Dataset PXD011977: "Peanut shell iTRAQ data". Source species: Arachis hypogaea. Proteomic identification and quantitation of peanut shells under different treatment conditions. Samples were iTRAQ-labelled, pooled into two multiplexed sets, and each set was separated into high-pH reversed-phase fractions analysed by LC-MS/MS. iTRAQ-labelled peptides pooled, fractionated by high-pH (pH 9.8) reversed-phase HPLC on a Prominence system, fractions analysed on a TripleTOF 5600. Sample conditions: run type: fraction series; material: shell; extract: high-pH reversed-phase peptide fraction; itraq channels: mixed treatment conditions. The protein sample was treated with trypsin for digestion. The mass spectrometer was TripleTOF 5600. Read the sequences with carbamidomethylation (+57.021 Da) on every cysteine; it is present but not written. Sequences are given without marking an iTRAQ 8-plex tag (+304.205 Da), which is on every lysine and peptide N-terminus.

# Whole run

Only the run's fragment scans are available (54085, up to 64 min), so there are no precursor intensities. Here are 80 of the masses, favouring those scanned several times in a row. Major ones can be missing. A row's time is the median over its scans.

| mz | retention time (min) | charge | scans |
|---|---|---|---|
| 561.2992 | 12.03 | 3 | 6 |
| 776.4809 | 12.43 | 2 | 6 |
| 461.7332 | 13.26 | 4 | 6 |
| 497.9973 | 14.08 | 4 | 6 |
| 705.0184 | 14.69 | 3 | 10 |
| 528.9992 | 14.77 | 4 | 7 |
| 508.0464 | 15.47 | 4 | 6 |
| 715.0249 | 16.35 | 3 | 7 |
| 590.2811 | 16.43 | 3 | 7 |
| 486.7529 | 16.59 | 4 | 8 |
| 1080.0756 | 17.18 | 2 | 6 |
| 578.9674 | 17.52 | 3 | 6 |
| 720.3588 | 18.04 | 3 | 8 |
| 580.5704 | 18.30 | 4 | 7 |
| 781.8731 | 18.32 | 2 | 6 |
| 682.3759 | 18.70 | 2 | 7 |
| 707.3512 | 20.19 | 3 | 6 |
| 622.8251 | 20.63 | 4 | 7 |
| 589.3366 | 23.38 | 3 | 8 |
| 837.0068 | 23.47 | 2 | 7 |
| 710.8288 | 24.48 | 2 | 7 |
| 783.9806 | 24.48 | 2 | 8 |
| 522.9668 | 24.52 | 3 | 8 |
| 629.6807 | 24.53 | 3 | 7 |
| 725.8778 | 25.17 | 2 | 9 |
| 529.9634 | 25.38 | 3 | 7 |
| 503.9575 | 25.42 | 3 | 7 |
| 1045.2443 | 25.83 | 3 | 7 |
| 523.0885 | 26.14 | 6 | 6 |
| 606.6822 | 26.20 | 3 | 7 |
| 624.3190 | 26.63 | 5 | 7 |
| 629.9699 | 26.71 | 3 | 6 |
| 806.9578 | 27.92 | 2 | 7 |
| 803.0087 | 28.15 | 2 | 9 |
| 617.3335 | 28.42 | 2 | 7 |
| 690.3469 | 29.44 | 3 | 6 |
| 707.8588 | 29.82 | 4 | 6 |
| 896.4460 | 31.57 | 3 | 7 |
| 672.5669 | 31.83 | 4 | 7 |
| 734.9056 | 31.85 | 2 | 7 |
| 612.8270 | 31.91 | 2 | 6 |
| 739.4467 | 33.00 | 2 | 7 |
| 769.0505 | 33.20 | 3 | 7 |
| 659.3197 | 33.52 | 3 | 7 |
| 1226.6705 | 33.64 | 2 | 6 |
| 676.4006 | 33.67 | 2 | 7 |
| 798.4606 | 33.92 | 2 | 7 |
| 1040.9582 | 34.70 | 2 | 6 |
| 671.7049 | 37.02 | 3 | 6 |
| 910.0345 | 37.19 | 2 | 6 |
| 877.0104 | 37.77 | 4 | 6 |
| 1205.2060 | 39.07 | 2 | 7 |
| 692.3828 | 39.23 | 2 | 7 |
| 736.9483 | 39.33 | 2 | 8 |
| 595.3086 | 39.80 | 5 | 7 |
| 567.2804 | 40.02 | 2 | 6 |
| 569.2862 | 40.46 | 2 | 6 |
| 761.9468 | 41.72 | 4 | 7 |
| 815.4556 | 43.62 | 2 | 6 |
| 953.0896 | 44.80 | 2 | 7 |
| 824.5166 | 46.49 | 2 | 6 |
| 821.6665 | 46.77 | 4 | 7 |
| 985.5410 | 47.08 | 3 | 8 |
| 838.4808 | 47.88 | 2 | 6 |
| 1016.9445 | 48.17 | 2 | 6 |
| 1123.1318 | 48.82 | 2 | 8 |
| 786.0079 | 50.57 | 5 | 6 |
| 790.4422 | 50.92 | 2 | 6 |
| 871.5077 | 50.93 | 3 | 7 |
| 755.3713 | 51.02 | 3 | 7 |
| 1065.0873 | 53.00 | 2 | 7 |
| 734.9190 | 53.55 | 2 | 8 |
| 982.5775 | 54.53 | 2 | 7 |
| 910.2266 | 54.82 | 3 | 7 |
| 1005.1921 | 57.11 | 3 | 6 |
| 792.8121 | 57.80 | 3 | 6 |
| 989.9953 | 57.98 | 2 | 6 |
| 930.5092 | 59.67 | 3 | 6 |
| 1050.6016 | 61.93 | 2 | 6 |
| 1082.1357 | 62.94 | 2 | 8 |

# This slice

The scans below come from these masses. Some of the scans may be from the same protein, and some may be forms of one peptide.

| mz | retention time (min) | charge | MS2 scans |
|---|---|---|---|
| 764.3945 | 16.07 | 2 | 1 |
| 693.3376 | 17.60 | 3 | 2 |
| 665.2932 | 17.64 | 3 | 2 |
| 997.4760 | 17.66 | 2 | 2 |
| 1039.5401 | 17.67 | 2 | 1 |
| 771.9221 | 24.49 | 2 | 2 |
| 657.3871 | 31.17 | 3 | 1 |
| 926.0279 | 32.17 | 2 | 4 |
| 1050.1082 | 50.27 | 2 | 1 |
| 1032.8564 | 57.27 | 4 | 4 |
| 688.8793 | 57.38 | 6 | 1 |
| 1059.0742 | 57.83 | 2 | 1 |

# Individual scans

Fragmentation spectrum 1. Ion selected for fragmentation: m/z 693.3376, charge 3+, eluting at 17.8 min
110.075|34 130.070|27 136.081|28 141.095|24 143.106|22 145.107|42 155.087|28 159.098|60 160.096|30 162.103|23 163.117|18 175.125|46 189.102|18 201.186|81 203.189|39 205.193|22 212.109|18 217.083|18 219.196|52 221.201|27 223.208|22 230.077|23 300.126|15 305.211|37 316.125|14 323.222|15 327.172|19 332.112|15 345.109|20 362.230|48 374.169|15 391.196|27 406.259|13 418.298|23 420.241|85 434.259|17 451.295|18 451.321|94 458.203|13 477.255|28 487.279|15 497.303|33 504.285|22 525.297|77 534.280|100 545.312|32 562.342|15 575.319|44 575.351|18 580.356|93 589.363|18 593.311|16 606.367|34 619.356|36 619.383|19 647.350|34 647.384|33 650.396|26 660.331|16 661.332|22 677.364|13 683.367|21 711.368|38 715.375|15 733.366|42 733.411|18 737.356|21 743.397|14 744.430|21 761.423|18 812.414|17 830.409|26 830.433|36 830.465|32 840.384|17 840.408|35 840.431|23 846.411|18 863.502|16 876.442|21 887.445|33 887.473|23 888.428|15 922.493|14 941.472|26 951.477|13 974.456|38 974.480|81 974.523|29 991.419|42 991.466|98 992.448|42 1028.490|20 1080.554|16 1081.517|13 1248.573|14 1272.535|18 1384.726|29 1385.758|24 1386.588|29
Fragment matches: y3 +SER 391.196, y4 +L 504.285, y5 +A 575.319, y8 +PGT 830.433, y9 +G 887.445, y10 +S 974.480, b1 +D 420.241, b2 +G 477.255, b3 +G 534.280, b5 +LN 761.423, b6 +D 876.442, b7 +D 991.466, y3-NH3 374.169, y7-H2O 715.375, y8-H2O 812.414, b5-H2O 743.397, b7-NH3 974.456, whole tag 305.211
Call: DGGLNDDISGPGTALSER [almost certain, 99%]
Source protein: GYF domain-containing protein (Ahy_B06g084684, A0A444YSH4)

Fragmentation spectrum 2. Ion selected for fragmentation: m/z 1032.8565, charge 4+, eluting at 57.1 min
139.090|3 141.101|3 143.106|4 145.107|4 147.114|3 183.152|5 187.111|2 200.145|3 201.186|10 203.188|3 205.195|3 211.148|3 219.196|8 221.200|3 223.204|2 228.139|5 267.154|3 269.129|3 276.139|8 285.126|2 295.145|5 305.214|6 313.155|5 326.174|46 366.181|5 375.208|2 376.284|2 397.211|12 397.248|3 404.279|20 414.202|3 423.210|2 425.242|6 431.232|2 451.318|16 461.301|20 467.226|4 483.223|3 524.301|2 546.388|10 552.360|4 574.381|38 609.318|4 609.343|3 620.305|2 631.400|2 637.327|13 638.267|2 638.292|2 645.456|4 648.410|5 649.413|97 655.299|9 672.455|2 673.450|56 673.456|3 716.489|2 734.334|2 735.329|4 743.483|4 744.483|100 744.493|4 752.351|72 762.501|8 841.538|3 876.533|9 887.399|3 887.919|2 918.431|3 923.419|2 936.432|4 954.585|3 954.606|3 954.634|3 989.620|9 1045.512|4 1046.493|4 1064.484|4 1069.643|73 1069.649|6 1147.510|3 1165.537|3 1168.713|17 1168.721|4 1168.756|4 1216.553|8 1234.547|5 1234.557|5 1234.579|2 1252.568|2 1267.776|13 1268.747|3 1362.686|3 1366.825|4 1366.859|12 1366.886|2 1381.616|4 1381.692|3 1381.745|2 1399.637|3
Fragment matches: y1 +K 451.318, y2 +T 552.360, y3 +P 649.413, y4 +I 762.501, y5 +N 876.533, y6 +L 989.620, y23++ 1381.745, b1 +V 404.279, b2 +G 461.301, b3 +L 574.381, b4 +V 673.456, b5 +A 744.493, b6 +P 841.538, b7 +I 954.634, b8 +D 1069.649, b9 +V 1168.721, b10 +V 1267.776, b11 +V 1366.859, y3-H2O 631.400, a1 376.284, a3 546.388, a4 645.456, a5 716.489, internal PPGNT 467.226, internal TSFF 483.223, whole tag 305.214
Call: VGLVAPIDVVVPPGNTGLDPSQTSFFQVLNIPTK [almost certain, 99%]
Source protein: 60S acidic ribosomal protein P0 (Ahy_B06g085769, A0A444YVI6)

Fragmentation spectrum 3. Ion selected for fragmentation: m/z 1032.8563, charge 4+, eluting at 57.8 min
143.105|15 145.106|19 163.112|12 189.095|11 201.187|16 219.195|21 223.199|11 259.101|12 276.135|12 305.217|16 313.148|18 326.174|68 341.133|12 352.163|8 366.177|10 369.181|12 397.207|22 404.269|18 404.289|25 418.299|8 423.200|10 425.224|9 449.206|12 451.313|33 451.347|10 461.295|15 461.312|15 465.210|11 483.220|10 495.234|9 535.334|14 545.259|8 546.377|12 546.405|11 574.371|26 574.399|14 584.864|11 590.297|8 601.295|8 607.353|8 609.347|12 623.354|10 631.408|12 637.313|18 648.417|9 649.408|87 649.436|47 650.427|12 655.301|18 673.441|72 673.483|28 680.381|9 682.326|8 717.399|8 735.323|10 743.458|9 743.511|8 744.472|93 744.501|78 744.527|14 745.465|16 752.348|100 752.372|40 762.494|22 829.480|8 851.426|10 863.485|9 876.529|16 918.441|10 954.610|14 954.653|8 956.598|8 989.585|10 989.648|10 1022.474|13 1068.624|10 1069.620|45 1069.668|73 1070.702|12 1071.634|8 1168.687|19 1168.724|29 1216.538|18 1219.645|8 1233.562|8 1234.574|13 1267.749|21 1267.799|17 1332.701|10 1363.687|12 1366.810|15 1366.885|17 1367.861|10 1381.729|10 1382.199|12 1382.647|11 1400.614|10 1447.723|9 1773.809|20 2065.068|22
Same precursor as scan 2. Recurring here: that scan's b9, b10, b11, y1, y3, y4, y5 and y23++.
Fragment matches: y1 +K 451.313, y3 +PT 649.408, y4 +I 762.494, y5 +N 876.529, y6 +L 989.648, y23++ 1381.729, b1 +V 404.289, b2 +G 461.295, b5 +LVA 744.501, b8 +PID 1069.668, b9 +V 1168.724, b10 +V 1267.799, b11 +V 1366.885, y2-NH3 535.334, y3-H2O 631.408, y4-NH3 745.465, y7-H2O 1070.702, internal PID 326.174, internal PPGN 366.177, internal APID 397.207, internal FFQ 423.200, internal TSFF 483.220
Call: VGLVAPIDVVVPPGNTGLDPSQTSFFQVLNIPTK [highly likely, 90%]
Source protein: 60S acidic ribosomal protein P0 (Ahy_B06g085769, A0A444YVI6)

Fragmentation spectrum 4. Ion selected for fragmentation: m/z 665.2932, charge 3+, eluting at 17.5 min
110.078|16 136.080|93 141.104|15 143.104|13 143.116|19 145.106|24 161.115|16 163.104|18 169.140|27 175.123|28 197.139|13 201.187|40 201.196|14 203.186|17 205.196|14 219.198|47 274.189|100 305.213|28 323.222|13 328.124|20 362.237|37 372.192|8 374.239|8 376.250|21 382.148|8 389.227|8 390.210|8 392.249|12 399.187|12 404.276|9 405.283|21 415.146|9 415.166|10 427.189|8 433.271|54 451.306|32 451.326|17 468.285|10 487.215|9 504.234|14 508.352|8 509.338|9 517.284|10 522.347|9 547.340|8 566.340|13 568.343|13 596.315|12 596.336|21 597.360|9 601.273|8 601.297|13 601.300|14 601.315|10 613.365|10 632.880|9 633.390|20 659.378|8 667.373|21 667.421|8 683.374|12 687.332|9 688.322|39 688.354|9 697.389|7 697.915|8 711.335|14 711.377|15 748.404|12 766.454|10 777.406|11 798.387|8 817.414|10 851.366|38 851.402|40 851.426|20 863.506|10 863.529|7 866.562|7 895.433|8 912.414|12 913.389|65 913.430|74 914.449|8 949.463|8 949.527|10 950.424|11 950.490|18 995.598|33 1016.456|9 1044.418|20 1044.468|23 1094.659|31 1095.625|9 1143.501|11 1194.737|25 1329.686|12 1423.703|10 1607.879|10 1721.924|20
Fragment matches: y1 +R 175.123, y2 +V 274.189, y4 +DD 504.234, y5 +P 601.297, y6 +S 688.322, y7 +Y 851.402, b1 +G 362.237, b2 +A 433.271, b3 +Y 596.336, b4 +D 711.377, b5 +S 798.387, b6 +D 913.430, b7 +M 1044.468, y3-NH3 372.192, y4-NH3 487.215, a2 405.283, a3 568.343, a4 683.374, internal SPDD 415.146, whole tag 305.213
Call: GAYDSDMVYSPDDVR [almost certain, 99%]
Source protein: Beta-hexosaminidase (Ahy_B08g091017, A0A444Y171)

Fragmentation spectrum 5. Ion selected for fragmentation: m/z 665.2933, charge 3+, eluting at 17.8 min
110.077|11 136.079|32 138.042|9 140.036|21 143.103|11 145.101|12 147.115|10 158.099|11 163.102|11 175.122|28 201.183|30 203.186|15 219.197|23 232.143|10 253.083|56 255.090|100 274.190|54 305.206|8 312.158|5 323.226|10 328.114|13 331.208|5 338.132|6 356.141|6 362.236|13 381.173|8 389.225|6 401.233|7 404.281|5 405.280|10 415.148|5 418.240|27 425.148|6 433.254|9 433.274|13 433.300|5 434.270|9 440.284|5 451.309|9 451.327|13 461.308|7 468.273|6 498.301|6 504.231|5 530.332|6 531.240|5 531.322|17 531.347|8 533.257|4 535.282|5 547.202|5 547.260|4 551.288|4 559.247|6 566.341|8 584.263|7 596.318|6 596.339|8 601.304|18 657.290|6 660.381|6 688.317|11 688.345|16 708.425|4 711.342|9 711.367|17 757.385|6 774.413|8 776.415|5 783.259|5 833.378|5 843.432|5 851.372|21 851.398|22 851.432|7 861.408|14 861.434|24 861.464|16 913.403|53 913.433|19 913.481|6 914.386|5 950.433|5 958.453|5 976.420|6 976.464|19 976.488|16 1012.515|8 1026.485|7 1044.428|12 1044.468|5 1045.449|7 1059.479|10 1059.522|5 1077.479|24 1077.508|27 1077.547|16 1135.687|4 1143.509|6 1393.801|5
The same precursor as scan 4 and at about the same time. The peaks in common include that scan's b4, b6, b7, y1, y2, y5, y6 and y7.
Fragment matches: y1 +R 175.122, y2 +V 274.190, y5 +PDD 601.304, y6 +S 688.317, y7 +Y 851.398, b1 +G 362.236, b2 +A 433.274, b3 +Y 596.339, b4 +D 711.367, b6 +SD 913.433, b7 +M 1044.468, y5-NH3 584.263, y7-H2O 833.378, a2 405.280, Imm-Y 136.079
Call: GAYDSDMVYSPDDVR [almost certain, 99%]
Source protein: Beta-hexosaminidase (Ahy_B08g091017, A0A444Y171)

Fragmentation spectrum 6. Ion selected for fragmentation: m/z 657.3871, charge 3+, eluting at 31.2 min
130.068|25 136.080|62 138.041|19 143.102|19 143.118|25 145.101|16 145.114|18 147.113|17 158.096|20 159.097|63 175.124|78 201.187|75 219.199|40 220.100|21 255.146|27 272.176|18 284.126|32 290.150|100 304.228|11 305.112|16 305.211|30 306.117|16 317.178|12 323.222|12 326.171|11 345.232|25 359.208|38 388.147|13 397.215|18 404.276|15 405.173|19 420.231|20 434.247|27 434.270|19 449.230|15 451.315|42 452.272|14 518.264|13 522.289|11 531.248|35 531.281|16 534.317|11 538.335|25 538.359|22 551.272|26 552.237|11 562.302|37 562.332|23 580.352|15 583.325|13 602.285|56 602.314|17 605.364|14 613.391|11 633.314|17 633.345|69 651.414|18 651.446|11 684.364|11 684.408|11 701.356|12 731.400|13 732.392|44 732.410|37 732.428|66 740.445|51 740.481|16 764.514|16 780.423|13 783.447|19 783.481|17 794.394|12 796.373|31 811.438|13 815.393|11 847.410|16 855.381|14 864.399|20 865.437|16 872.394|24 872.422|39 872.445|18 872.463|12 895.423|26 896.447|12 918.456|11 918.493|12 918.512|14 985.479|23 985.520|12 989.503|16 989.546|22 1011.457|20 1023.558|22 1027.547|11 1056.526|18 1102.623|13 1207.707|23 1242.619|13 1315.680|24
Fragment matches: y1 +K 451.315, y4 +ILS 764.514, b4++ 397.215, y7-H2O++ 580.352, b6-NH3++ 531.281, whole tag 305.211
Call: SRMNERQILSK [about even, 55%]

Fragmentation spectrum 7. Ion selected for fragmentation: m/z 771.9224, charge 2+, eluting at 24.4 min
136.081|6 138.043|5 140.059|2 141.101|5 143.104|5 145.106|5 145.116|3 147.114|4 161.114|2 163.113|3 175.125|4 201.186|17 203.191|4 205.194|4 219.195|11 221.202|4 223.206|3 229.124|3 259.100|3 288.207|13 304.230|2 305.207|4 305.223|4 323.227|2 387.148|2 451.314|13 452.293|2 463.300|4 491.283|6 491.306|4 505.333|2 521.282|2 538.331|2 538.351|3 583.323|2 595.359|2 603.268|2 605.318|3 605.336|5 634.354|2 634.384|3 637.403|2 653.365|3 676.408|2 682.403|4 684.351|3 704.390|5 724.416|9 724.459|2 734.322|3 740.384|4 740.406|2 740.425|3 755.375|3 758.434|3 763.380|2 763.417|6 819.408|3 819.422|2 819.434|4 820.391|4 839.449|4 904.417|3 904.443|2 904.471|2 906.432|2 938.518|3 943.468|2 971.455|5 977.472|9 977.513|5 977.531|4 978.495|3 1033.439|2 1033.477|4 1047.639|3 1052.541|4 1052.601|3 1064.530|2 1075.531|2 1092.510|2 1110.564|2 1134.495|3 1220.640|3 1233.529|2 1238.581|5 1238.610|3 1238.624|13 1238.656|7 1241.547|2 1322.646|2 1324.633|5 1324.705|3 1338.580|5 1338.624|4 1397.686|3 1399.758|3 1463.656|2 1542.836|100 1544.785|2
Fragment matches: y1 +K 451.314, y2 +W 637.403, y3 +S 724.416, y4 +D 839.449, y5 +V 938.518, y6 +N 1052.541, b1 +W 491.283, b2 +N 605.336, b3 +V 704.390, b4 +D 819.434, b6 +SW 1092.510, b6-NH3 1075.531, a1 463.300, a3 676.408, precursor-NH3++ 763.417, precursor 1542.836
Call: WNVDSWK [more likely than not, 75%]
Source protein: Phospho-2-dehydro-3-deoxyheptonate aldolase (Ahy_B10g101915, A0A444X0M0), if the peptide is right

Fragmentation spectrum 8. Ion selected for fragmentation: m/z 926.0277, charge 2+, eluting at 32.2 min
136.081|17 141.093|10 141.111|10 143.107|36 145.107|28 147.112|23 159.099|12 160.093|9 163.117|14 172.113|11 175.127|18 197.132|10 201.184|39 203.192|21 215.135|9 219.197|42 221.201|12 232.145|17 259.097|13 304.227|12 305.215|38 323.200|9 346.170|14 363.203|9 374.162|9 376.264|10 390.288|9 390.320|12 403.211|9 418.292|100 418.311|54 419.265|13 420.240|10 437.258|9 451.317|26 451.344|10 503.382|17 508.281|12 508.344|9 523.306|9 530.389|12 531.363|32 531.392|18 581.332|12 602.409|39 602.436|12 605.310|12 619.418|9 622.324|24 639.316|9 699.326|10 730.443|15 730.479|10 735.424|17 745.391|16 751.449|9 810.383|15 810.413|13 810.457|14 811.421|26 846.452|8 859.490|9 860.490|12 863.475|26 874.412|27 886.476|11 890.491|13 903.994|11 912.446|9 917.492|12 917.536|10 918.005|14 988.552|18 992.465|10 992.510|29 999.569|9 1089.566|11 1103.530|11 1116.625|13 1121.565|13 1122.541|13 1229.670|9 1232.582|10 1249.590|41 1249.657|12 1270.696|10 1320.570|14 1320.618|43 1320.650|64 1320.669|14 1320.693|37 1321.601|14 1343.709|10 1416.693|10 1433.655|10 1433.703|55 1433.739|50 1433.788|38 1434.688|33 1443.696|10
Fragment matches: y4 508.281, y5 +N 622.324, y6 +L 735.424, y7 +Q 863.475, y8 +E 992.510, y9 +E 1121.565, y11 +AQ 1320.650, y12 +L 1433.739, b1 +L 418.292, b3 +LA 602.409, b4 +Q 730.479, b6 +EE 988.552, b7 +Q 1116.625, y5-NH3 605.310, y7-NH3 846.452, y9-H2O 1103.530, y10-NH3 1232.582, y12-NH3 1416.693, a2 503.382, precursor-NH3++ 917.492
Call: LLAQEEQLNYLGR [almost certain, 99%]
Source protein: GYF domain-containing protein (Ahy_B06g084684, A0A444YSH4)

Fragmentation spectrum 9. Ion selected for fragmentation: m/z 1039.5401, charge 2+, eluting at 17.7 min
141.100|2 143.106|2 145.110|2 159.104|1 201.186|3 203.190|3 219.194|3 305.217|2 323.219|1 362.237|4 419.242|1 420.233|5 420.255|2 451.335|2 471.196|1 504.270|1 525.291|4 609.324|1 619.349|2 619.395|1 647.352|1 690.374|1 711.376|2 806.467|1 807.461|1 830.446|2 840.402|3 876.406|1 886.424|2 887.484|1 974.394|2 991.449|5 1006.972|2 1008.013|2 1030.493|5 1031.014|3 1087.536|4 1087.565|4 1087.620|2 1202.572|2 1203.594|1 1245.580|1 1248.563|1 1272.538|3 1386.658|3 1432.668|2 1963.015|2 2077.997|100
Fragment matches: y4 504.270, y11 1087.565, y12 +D 1202.572, b1 +D 420.233, b4 +GGL 647.352, b7 +NDD 991.449, precursor-H2O++ 1030.493, precursor 2077.997
Call: DGGLNDDISGPGTALSER [about even, 60%]
Source protein: GYF domain-containing protein (Ahy_B06g084684, A0A444YSH4), if the peptide is right

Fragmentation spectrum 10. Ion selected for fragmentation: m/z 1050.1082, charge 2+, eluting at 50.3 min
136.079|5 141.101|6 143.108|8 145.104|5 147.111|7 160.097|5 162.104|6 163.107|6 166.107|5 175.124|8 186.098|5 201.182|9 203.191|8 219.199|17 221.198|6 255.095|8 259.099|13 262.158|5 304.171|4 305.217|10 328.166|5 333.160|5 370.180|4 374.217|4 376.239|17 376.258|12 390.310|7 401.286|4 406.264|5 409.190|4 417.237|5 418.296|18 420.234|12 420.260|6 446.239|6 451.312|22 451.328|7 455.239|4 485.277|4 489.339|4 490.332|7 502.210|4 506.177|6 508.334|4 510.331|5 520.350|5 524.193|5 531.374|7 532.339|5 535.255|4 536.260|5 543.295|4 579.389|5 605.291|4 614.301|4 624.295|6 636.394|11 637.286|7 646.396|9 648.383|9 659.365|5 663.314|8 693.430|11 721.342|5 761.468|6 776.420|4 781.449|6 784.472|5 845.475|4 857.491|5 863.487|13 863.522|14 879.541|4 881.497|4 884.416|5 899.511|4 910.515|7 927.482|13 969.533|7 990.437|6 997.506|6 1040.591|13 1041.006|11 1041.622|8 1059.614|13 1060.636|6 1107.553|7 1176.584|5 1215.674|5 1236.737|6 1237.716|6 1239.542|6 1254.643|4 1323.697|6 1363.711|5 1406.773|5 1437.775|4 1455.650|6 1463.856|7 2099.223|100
Fragment matches: y1 +K 451.312, y5 863.522, y7 +PV 1059.614, y11 1463.856, b1 +A 376.258, b2 +L 489.339, b3 +F 636.394, b4 +G 693.430, b7 +SFL 1040.591, b9 +PV 1236.737, precursor-NH3++ 1041.622, whole tag 305.217
Call: ALFGSFLPVPSLDK [highly likely, 90%]
Source protein: urease (Ahy_A10g050566, A0A445B9Q6)

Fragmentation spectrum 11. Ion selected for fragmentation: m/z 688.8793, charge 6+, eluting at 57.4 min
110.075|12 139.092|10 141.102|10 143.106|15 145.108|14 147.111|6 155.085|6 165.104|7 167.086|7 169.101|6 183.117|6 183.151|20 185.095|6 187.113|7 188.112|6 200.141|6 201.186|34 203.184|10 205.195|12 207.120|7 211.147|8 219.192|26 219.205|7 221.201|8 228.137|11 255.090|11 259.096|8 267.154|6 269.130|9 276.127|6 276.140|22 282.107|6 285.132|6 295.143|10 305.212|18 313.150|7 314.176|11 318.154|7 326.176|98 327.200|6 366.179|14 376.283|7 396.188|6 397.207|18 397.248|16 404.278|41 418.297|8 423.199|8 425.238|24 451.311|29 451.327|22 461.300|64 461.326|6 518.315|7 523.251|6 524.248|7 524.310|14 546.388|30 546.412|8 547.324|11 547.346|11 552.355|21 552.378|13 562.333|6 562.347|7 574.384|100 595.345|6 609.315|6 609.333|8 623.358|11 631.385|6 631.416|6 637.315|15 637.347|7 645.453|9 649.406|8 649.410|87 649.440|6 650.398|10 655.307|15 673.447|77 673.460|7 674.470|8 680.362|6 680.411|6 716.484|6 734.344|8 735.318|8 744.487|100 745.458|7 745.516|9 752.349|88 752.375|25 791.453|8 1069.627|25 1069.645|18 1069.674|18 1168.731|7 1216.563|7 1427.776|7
Same neutral mass as scan 3, at another charge and at about the same time. Shared peaks include that scan's b1, b2, b5, b8, b9, y1 and y3.
Fragment matches: y1 +K 451.311, y2 +T 552.355, y3 +P 649.410, b1 +V 404.278, b2 +G 461.300, b3 +L 574.384, b4 +V 673.460, b5 +A 744.487, b8 +PID 1069.645, b9 +V 1168.731, y3-H2O 631.416, y4-NH3 745.458, a1 376.283, a3 546.388, a4 645.453, internal PSQ 313.150, internal VLN 327.200, internal APID 397.207, internal FFQ 423.199, internal PIDV 425.238, whole tag 305.212
Call: VGLVAPIDVVVPPGNTGLDPSQTSFFQVLNIPTK [highly likely, 90%]
Source protein: 60S acidic ribosomal protein P0 (Ahy_B06g085769, A0A444YVI6)

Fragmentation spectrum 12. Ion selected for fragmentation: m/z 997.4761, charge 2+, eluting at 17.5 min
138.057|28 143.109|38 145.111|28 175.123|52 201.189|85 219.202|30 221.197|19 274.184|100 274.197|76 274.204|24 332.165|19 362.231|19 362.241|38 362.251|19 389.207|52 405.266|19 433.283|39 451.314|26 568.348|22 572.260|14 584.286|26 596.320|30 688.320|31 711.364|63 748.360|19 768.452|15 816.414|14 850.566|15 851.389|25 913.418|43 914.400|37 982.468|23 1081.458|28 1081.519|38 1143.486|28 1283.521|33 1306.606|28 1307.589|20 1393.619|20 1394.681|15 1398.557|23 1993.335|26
The same neutral mass as scan 5, at another charge and at about the same time. The peaks in common include that scan's b1, b4, b6, y2, y6 and y7.
Fragment matches: y2 +VR 274.184, y3 +D 389.207, y6 +SPD 688.320, y7 +Y 851.389, y9 +MV 1081.519, y12 +DSD 1398.557, b1 +G 362.231, b4 +AYD 711.364, b6 +SD 913.418, b9 +MVY 1306.606, b10 +S 1393.619, a3 568.348
Call: GAYDSDMVYSPDDVR [almost certain, 99%]
Source protein: Beta-hexosaminidase (Ahy_B08g091017, A0A444Y171)

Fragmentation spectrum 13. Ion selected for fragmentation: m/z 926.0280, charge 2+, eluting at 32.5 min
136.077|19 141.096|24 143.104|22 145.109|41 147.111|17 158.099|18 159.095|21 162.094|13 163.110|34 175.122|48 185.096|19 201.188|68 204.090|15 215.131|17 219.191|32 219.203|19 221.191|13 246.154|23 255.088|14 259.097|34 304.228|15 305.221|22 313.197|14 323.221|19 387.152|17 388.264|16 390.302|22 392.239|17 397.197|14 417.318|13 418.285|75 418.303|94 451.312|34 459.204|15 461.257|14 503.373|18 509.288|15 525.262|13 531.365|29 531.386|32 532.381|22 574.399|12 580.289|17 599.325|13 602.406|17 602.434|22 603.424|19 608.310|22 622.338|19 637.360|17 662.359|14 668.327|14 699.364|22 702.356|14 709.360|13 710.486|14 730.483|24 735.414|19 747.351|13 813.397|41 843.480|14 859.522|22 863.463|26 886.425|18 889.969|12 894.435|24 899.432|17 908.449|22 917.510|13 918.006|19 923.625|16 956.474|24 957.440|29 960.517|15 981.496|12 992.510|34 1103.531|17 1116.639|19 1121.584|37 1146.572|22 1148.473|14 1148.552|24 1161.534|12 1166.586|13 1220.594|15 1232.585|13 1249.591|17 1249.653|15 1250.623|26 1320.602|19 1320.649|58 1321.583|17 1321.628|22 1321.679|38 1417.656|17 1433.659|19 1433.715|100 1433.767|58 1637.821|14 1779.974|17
The same precursor as scan 8 and at about the same time. The peaks in common include scan 8's b7, y5, y6, y7, y8, y9, y11 and y12.
Fragment matches: y1 +R 175.122, y5 622.338, y6 +L 735.414, y7 +Q 863.463, y8 +E 992.510, y9 +E 1121.584, y11 +AQ 1320.649, y12 +L 1433.715, b1 +L 418.303, b2 +L 531.386, b4 +AQ 730.483, b5 +E 859.522, b7 +EQ 1116.639, y9-H2O 1103.531, y10-NH3 1232.585, a1 390.302, precursor-NH3++ 917.510, internal QEE 387.152, Imm-Y 136.077, precursor-NH3++ iso1 918.006
Call: LLAQEEQLNYLGR [almost certain, 99%]
Source protein: GYF domain-containing protein (Ahy_B06g084684, A0A444YSH4)

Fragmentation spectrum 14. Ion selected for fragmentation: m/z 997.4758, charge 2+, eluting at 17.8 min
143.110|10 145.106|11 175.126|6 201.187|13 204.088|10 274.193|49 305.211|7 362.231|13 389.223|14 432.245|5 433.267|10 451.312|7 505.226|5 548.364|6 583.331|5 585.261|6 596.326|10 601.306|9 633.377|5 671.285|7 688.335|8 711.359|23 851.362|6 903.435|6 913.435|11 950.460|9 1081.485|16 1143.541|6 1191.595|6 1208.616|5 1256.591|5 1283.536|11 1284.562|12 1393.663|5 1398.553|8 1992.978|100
Same precursor as scan 12 and at about the same time. Shared peaks include scan 12's b1, b4, b6, y2 and y6.
Fragment matches: y2 +VR 274.193, y5 +PDD 601.306, y6 +S 688.335, y8 +VY 950.460, y9 +M 1081.485, y11 +SD 1283.536, b1 +G 362.231, b2 +A 433.267, b3 +Y 596.326, b4 +D 711.359, b6 +SD 913.435, b8 +MV 1143.541, whole tag 305.211
Call: GAYDSDMVYSPDDVR [almost certain, 99%]
Source protein: Beta-hexosaminidase (Ahy_B08g091017, A0A444Y171)

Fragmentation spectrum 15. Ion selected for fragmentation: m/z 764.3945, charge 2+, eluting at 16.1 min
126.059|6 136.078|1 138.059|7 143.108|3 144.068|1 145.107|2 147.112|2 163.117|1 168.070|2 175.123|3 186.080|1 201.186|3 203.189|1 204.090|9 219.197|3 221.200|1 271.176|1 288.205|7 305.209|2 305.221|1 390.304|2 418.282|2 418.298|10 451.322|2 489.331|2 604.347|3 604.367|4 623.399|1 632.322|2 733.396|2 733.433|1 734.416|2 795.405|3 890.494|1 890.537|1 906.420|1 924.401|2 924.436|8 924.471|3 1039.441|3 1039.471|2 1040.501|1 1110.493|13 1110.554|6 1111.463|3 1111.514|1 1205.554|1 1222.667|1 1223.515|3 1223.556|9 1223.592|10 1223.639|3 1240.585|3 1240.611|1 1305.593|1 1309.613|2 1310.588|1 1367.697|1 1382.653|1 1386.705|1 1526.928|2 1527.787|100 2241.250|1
Fragment matches: y2 +LR 288.205, y7 795.405, y8 +E 924.436, y9 +D 1039.471, y10 +A 1110.493, b1 +I 418.298, b2 +A 489.331, b3 +D 604.367, b4 +E 733.396, b9 1240.611, y2-NH3 271.176, y8-H2O 906.420, a1 390.304, Imm-Y 136.078
Call: IADEYGTGELR [almost certain, 99%]
Source protein: Ferredoxin--nitrite reductase, chloroplastic (Ahy_B10g103087, A0A444X377)

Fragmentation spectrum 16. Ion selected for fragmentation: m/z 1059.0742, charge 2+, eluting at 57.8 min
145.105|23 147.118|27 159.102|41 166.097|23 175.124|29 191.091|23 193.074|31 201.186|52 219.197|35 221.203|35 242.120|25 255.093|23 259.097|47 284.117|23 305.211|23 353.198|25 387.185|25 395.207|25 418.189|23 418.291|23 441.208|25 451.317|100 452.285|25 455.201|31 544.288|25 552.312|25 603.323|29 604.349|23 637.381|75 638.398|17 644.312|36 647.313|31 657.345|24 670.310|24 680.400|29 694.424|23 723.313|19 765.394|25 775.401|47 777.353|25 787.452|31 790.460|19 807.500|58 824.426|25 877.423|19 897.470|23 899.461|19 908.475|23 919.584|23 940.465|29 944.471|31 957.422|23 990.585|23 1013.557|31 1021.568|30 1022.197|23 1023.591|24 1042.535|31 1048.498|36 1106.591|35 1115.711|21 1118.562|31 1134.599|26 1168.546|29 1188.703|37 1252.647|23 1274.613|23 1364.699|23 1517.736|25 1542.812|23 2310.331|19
Fragment matches: no ion series assigned
Call: unassigned

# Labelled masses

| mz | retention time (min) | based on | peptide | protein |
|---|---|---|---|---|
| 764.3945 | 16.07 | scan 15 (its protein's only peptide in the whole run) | IADEYGTGELR | Ferredoxin--nitrite reductase, chloroplastic (A0A444X377) (rests on one peptide) |
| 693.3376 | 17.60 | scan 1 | DGGLNDDISGPGTALSER | GYF domain-containing protein (A0A444YSH4) |
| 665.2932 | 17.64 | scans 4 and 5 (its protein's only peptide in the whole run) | GAYDSDMVYSPDDVR | Beta-hexosaminidase (A0A444Y171) (rests on one peptide) |
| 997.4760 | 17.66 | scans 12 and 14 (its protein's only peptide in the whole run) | GAYDSDMVYSPDDVR | Beta-hexosaminidase (A0A444Y171) (rests on one peptide) |
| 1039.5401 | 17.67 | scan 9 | DGGLNDDISGPGTALSER (uncertain) | GYF domain-containing protein (A0A444YSH4), if the peptide is right |
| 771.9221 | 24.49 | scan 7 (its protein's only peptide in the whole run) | WNVDSWK (uncertain) | Phospho-2-dehydro-3-deoxyheptonate aldolase (A0A444X0M0), if the peptide is right (rests on one peptide) |
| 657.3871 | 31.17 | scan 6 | SRMNERQILSK (uncertain) | - |
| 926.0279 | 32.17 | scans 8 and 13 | LLAQEEQLNYLGR | GYF domain-containing protein (A0A444YSH4) |
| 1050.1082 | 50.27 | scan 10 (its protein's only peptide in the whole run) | ALFGSFLPVPSLDK | urease (A0A445B9Q6) (rests on one peptide) |
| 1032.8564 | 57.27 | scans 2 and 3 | VGLVAPIDVVVPPGNTGLDPSQTSFFQVLNIPTK | 60S acidic ribosomal protein P0 (A0A444YVI6) |
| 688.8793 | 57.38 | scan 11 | VGLVAPIDVVVPPGNTGLDPSQTSFFQVLNIPTK | 60S acidic ribosomal protein P0 (A0A444YVI6) |
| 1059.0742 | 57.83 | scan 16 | unlabelled | - |

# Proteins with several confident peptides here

- Scans 1, 8 and 13: 2 peptides of GYF domain-containing protein (Ahy_B06g084684, A0A444YSH4). These scans cover residues 373-390 and 1087-1099 of its 1600 residues. Scan 9 may belong here too.